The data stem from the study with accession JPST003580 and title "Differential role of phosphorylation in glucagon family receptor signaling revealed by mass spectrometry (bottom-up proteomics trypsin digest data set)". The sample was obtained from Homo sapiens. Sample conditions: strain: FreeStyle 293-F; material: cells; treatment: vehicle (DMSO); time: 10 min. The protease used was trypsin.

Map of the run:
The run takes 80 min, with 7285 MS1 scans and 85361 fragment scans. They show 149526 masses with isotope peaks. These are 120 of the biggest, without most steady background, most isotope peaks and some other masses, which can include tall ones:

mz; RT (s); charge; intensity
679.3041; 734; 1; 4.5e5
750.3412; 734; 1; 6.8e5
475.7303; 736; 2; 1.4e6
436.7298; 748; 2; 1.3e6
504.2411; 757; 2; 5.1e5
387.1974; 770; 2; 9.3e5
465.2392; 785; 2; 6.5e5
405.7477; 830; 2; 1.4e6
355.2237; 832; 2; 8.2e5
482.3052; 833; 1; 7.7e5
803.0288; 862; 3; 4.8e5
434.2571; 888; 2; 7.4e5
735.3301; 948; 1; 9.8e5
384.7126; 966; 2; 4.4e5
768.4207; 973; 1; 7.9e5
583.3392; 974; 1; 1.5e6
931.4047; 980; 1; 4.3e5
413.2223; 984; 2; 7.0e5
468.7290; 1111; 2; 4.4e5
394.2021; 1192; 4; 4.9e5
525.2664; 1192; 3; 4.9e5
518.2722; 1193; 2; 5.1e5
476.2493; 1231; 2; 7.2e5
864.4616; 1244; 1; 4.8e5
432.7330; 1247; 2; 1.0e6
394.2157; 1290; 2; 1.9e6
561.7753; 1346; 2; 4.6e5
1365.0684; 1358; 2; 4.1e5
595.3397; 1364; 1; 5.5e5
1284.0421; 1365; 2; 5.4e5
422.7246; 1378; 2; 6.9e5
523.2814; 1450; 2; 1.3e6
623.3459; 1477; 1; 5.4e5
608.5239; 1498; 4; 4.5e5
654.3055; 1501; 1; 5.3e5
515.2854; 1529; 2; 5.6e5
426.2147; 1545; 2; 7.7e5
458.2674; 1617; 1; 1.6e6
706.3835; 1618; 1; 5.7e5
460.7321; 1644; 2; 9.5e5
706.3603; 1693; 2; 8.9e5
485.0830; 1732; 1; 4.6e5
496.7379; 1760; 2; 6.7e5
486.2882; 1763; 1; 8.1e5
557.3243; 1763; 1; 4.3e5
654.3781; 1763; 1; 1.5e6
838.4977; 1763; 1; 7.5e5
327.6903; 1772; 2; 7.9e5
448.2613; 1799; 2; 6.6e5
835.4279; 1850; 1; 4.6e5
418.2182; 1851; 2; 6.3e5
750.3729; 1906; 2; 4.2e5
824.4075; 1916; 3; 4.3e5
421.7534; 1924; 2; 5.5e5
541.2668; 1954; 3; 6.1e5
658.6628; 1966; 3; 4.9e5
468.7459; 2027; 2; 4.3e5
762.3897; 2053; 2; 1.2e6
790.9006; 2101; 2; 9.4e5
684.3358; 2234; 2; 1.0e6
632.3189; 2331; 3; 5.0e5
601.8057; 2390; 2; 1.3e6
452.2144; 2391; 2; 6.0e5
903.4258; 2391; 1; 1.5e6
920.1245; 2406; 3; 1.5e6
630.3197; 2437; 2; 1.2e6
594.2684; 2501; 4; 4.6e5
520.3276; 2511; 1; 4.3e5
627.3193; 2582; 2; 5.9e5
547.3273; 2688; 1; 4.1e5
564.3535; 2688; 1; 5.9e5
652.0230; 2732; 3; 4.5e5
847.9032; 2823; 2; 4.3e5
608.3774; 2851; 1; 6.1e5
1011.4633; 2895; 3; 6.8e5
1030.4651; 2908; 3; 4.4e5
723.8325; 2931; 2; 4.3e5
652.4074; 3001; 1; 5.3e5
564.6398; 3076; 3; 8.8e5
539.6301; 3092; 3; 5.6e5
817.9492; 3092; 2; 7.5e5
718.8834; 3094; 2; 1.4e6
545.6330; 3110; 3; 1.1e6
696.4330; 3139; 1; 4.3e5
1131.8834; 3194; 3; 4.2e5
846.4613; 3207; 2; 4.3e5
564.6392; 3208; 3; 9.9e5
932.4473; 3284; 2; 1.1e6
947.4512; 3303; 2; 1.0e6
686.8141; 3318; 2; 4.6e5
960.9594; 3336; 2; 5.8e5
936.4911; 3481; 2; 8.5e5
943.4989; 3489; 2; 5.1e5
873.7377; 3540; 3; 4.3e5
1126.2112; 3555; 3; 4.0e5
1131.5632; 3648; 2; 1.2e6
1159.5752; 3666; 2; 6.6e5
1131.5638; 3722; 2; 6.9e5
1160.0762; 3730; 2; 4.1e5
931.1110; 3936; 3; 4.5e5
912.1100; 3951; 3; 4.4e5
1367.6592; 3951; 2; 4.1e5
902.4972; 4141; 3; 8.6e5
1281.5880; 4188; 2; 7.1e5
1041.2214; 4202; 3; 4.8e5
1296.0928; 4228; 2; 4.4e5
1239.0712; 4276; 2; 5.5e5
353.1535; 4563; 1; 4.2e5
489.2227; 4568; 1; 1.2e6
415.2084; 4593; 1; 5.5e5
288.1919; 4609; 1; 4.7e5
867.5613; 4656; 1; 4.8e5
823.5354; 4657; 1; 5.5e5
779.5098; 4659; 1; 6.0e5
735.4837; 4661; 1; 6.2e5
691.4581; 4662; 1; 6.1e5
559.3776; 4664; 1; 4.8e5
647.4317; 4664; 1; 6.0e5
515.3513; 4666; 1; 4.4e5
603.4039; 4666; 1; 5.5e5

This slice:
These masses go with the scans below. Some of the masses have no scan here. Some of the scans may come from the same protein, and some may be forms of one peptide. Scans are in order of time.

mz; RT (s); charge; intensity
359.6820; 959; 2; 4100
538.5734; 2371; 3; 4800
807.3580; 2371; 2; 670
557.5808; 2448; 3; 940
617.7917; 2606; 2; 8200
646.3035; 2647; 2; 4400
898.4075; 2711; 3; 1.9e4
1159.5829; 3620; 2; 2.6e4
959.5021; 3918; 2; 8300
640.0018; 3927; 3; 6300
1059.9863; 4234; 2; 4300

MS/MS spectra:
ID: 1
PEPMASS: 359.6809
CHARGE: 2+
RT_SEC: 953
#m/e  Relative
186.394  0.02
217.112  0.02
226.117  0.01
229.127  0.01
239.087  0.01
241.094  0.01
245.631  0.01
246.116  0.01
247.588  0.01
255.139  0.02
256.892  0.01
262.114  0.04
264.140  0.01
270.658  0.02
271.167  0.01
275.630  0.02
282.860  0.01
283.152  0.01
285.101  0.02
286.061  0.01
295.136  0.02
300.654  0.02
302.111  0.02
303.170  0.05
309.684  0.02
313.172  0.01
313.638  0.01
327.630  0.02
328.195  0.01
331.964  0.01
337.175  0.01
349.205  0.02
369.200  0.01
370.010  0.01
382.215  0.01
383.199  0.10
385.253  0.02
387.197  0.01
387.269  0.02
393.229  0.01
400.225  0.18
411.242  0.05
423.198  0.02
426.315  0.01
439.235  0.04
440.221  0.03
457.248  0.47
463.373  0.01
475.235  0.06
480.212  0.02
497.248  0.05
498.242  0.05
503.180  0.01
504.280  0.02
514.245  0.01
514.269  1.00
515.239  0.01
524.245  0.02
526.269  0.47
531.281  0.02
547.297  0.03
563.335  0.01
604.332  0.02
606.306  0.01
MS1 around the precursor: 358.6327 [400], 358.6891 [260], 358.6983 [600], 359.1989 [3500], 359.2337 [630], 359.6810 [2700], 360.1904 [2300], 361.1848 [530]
Best candidate: (cam)-FGGPGAR (0.80)
From: Small ribosomal subunit protein uS9 (RPS16, P62249), if the peptide is right
Fragment ions: 226.12: internal PGA, 229.13: y5++, 262.11: b2, 303.17: y3, 382.22: y4-H2O, 383.20: y4-NH3, 400.23: y4, 440.22: y5-NH3, 457.25: y5, 497.25: y6-NH3, 514.27: y6

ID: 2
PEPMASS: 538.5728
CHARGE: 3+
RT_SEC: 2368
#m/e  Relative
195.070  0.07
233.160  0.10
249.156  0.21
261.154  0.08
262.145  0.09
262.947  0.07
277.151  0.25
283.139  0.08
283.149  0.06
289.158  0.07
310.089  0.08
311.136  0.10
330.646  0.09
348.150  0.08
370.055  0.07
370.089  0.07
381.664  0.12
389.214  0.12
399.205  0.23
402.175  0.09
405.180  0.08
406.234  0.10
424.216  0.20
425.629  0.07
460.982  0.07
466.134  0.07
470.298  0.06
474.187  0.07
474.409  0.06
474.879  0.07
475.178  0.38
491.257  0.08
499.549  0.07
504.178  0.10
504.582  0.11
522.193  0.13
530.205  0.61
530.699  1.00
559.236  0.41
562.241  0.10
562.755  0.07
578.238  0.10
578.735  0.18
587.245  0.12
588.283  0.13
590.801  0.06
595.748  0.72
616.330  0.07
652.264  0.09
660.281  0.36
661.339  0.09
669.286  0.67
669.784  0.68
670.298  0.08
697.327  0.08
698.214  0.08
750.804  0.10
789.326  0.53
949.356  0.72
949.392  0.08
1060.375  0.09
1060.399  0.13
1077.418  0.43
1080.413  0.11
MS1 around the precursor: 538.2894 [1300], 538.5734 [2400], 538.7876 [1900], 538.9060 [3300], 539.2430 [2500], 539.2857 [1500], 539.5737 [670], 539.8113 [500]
Best candidate: LYFLQC(cam)ETC(cam)HSR (0.99)
From: Eukaryotic translation initiation factor 2 subunit 2 (EIF2S2, P20042)
Fragment ions: 249.16: a2, 262.15: y2, 277.15: b2, 311.14: internal YF, 330.65: y5++, 389.21: internal FLQ, 399.21: y3, 402.18: internal LQC(cam), 424.22: b3, 475.18: y7++, 530.21: y8-H2O++, 530.70: y8-NH3++, 559.24: y4, 587.25: y9-NH3++, 595.75: y9++, 660.28: y5, 669.29: y10++, 669.78: y10++ M+1, 750.80: y11++, 789.33: y6, 949.36: y7, 1060.40: y8-NH3, 1077.42: y8

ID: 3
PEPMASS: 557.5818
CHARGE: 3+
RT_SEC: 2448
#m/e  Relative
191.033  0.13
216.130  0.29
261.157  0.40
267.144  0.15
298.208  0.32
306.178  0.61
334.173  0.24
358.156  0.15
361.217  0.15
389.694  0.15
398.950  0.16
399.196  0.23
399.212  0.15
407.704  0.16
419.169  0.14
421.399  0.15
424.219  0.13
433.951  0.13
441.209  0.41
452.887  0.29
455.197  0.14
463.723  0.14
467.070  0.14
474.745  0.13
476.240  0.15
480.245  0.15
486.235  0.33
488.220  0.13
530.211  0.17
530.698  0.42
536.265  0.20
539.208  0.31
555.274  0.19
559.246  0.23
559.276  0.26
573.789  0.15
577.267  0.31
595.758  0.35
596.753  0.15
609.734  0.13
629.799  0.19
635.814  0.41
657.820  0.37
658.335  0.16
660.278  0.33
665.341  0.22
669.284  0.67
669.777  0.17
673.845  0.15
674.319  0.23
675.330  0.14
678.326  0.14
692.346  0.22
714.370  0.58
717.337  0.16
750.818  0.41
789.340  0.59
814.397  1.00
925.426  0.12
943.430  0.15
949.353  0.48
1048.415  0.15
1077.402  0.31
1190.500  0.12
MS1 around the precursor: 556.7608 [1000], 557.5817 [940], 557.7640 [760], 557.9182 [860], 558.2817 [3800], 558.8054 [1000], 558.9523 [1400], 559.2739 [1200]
Against scan 2, this peptide measures about 57.03 Da heavier. The peaks in common include scan 2's y4, y5, y6, y7, y8, y9++, y10++ and y11++. Shifted by that mass: that scan's b2 to 334.17.
Best candidate: (cam)-LYFLQC(cam)ETC(cam)HSR (0.75)
From: Eukaryotic translation initiation factor 2 subunit 2 (EIF2S2, P20042), if the peptide is right
Fragment ions: 306.18: a2, 334.17: b2, 399.21: y3, 424.22: internal YFL, 530.21: y8-H2O++, 530.70: y8-NH3++, 539.21: y8++, 559.25: y4, 595.76: y9++, 660.28: y5, 669.28: y10++, 750.82: y11++, 789.34: y6, 949.35: y7, 1077.40: y8, 1190.50: y9

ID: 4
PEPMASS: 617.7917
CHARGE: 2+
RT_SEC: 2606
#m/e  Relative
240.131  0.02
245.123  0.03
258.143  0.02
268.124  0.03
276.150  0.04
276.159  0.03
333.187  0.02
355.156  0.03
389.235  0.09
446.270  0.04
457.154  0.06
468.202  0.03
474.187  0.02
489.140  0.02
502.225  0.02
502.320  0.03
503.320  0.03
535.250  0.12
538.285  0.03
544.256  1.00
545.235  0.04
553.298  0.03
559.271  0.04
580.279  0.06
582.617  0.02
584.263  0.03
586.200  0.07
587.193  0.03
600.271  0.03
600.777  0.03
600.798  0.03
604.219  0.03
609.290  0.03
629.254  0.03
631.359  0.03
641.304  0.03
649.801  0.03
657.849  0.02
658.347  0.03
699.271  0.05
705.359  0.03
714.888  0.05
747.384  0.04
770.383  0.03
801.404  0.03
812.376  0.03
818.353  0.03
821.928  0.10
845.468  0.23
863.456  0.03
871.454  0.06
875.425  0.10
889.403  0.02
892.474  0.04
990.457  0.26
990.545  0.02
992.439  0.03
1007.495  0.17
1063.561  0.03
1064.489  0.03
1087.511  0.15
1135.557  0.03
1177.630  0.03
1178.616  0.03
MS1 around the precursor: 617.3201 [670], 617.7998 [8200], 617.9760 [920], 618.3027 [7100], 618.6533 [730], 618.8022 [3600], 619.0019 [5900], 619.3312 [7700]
Best candidate: FPDEDEILEK (0.99)
From: Eukaryotic translation initiation factor 2 subunit 2 (EIF2S2, P20042)
Fragment ions: 245.12: b2, 258.14: y2-H2O, 276.15: y2, 389.24: y3, 457.15: internal PDED, 489.14: internal DEDE, 502.32: y4, 535.25: y9-H2O++, 544.26: y9++, 604.22: b5, 631.36: y5, 875.43: y7, 990.46: y8, 1087.51: y9

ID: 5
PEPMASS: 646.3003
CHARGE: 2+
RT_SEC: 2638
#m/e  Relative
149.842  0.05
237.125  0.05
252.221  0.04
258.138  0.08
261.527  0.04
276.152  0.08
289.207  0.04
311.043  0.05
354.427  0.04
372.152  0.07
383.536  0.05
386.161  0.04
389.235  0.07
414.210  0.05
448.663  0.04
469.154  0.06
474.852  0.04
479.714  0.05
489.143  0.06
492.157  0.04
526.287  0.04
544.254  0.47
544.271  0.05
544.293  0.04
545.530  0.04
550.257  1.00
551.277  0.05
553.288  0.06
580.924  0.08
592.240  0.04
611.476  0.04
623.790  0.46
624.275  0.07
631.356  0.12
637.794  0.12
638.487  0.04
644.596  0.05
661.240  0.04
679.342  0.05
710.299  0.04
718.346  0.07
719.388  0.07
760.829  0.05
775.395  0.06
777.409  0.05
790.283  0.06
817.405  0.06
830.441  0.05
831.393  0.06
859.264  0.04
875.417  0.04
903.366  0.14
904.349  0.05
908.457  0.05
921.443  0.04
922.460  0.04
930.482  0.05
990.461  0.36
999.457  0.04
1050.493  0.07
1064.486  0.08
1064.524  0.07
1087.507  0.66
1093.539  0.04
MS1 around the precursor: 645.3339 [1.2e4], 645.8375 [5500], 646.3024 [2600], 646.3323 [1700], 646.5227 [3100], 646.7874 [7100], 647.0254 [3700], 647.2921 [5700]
Against scan 4, this peptide measures about 57.02 Da heavier. The peaks in common include that scan's y2, y3, y5, y7, y8, y9 and y9++. Shifted by that mass: scan 4's b5 to 661.24.
Best candidate: (cam)-FPDEDEILEK (0.90)
From: Eukaryotic translation initiation factor 2 subunit 2 (EIF2S2, P20042)
Fragment ions: 258.14: y2-H2O, 276.15: y2, 389.24: y3, 489.14: internal DEDE, 544.25: y9++, 631.36: y5, 637.79: prec-NH3++, 661.24: b5, 790.28: b6, 875.42: y7, 903.37: b7, 990.46: y8, 1087.51: y9

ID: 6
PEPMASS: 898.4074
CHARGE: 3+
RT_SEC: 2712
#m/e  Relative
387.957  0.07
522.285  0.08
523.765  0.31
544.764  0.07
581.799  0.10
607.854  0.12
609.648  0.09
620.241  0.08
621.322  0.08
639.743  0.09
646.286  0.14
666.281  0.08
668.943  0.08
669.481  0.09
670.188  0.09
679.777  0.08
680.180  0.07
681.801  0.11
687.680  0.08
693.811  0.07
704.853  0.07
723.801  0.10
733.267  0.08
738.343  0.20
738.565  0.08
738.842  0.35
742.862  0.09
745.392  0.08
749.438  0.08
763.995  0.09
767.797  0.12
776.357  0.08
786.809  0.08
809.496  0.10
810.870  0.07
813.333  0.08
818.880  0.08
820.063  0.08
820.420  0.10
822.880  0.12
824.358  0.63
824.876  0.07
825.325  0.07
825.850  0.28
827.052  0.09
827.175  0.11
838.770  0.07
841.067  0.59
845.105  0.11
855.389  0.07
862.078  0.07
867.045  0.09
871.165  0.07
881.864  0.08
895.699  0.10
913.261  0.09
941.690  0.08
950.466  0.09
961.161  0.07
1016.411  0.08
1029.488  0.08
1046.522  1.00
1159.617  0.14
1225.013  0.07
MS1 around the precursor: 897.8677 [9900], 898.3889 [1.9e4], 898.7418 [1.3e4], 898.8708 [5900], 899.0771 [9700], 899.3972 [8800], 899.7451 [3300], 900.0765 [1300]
Best candidate: MAANC(cam)TSSWSLGESC(cam)NRPGLELPR (0.20); or HGFFHRDMKPENLLC(cam)MGPELVK with a potassium ion in place of a proton (+37.956 Da); the site is not settled (0.10)
More than one peptide fits the precursor and some of the fragments.
Fragment ions under the best match: 742.86: y13++

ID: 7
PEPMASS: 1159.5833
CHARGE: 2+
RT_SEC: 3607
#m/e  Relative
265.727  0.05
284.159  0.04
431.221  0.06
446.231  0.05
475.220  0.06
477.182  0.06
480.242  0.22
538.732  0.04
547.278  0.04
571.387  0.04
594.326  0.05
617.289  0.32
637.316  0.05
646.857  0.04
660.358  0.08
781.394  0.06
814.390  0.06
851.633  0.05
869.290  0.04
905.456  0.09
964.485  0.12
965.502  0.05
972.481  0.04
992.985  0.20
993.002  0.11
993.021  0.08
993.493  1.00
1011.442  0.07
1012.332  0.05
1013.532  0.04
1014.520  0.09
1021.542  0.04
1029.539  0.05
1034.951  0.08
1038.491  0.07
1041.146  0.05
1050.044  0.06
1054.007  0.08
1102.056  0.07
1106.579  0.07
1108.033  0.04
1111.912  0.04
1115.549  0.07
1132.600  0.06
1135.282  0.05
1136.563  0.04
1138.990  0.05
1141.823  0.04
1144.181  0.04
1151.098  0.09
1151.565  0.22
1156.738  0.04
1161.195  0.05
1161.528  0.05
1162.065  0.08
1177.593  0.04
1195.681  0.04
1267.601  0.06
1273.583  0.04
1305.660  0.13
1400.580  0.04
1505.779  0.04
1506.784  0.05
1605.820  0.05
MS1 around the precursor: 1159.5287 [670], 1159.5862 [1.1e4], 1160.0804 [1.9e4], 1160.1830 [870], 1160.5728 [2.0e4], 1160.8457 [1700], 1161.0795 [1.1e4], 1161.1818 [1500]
Best candidate: (cam)-GYLPEPVTVTWNSGTLTNGVR (0.35)
Fragment ions: 617.29: b5, 964.49: y18++, 1013.53: b9, 1151.10: prec-NH3++, 1305.66: y12, 1505.78: y14, 1506.78: y14 M+1

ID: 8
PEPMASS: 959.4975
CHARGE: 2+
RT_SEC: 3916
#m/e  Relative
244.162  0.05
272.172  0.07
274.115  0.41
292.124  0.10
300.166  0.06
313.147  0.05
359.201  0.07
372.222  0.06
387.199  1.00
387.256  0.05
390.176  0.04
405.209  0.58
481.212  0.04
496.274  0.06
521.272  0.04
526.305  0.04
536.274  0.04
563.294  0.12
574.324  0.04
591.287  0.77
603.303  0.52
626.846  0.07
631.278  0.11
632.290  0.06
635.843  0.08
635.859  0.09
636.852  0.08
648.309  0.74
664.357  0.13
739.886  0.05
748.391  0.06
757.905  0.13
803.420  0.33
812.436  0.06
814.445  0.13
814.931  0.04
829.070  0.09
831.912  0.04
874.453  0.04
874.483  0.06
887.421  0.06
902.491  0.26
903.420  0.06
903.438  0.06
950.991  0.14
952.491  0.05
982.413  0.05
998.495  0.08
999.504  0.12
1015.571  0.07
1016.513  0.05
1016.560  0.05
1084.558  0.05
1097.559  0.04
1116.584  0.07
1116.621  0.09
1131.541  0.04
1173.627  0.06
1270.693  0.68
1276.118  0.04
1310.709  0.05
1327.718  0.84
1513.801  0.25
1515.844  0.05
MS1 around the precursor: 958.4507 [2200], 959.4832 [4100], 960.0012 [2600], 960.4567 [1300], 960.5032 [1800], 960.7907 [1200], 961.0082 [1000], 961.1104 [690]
Best candidate: SIGEKTEASLVWFTPPR (0.90)
From: DNA polymerase subunit gamma-2 (POLG2, Q9UHN1)
Fragment ions: 272.17: y2, 757.91: y13-NH3++, 803.42: y6, 814.93: b15-H2O++, 902.49: y7, 903.44: b9, 950.99: prec-NH3++, 998.50: b10-H2O, 999.50: b10-NH3, 1015.57: y8, 1016.51: b10, 1173.63: y10, 1513.80: y13-H2O

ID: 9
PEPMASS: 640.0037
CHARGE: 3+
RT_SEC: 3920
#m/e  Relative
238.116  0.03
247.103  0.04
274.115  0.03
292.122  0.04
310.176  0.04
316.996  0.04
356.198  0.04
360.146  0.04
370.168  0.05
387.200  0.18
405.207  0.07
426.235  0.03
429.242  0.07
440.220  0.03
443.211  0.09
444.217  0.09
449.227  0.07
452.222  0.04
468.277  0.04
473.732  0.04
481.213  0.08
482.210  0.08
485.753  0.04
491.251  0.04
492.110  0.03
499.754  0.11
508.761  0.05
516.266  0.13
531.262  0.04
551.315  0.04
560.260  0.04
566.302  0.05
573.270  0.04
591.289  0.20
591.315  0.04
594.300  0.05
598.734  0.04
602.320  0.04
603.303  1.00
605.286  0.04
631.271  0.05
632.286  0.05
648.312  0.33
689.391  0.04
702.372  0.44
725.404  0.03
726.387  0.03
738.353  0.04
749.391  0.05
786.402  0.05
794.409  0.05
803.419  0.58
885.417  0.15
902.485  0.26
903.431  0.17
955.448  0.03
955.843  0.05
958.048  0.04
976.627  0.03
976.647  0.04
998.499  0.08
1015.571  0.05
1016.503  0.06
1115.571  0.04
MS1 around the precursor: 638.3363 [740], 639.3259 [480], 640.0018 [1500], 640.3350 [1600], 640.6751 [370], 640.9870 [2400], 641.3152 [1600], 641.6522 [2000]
Same neutral mass as scan 8, at another charge and at about the same time. Recurring here: that scan's b9, y6, y7 and y8.
Best candidate: SIGEKTEASLVWFTPPR (0.80)
From: DNA polymerase subunit gamma-2 (POLG2, Q9UHN1), if the peptide is right
Fragment ions: 443.21: b9-H2O++, 452.22: b9++, 499.75: b10-H2O++, 508.76: b10++, 702.37: y12++, 786.40: y6-NH3, 803.42: y6, 885.42: b9-H2O, 902.49: y7, 903.43: b9, 998.50: b10-H2O, 1015.57: y8

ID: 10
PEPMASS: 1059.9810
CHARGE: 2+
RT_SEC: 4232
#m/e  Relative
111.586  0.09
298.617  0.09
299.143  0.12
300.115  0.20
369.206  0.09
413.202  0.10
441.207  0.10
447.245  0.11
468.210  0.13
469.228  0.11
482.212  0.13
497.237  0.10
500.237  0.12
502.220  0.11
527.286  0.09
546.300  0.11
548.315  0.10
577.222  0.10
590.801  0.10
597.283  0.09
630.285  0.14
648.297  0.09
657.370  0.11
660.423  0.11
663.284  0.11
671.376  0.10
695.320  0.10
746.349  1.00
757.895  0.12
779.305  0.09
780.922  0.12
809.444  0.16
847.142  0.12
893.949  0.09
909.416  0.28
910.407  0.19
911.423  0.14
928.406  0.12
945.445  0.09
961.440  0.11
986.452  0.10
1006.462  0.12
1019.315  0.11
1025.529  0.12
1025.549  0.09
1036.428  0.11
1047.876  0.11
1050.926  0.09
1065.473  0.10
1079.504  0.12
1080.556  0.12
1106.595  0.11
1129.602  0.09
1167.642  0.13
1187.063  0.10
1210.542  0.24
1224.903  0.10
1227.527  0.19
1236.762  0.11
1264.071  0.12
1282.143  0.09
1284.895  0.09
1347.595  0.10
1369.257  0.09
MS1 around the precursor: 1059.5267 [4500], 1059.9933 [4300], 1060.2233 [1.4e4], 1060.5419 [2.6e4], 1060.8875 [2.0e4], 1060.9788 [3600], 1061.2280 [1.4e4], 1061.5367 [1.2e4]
Best candidate: SVSLTC(cam)MINGFYPSDISVE (0.90)
Fragment ions: 300.12: internal PSD, 369.21: b4-H2O, 413.20: internal PSDI, 447.25: y4, 630.29: b6-H2O, 648.30: b6, 746.35: y7, 909.42: y8, 1006.46: b9, 1210.54: b11, 1227.53: y11

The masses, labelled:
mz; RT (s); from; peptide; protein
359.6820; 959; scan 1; (cam)-FGGPGAR (uncertain); RPS16, if the peptide is right
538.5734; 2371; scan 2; LYFLQC(cam)ETC(cam)HSR; EIF2S2
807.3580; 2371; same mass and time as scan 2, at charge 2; LYFLQC(cam)ETC(cam)HSR; EIF2S2
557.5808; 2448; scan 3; (cam)-LYFLQC(cam)ETC(cam)HSR (uncertain); EIF2S2, if the peptide is right
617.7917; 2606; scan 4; FPDEDEILEK; EIF2S2
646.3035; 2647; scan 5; (cam)-FPDEDEILEK; EIF2S2
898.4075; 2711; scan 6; MAANC(cam)TSSWSLGESC(cam)NRPGLELPR (only a guess); -
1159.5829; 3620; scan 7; (cam)-GYLPEPVTVTWNSGTLTNGVR (only a guess); -
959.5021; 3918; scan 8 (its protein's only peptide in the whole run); SIGEKTEASLVWFTPPR; POLG2 (rests on one peptide)
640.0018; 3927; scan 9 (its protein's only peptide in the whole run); SIGEKTEASLVWFTPPR (uncertain); POLG2, if the peptide is right (rests on one peptide)
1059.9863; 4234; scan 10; SVSLTC(cam)MINGFYPSDISVE; -

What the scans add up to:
- Scans 2, 4 and 5: 2 peptides of Eukaryotic translation initiation factor 2 subunit 2 (EIF2S2, P20042). These scans cover residues 133-142 and 297-308 of its 333 residues. Scan 3 may belong here too.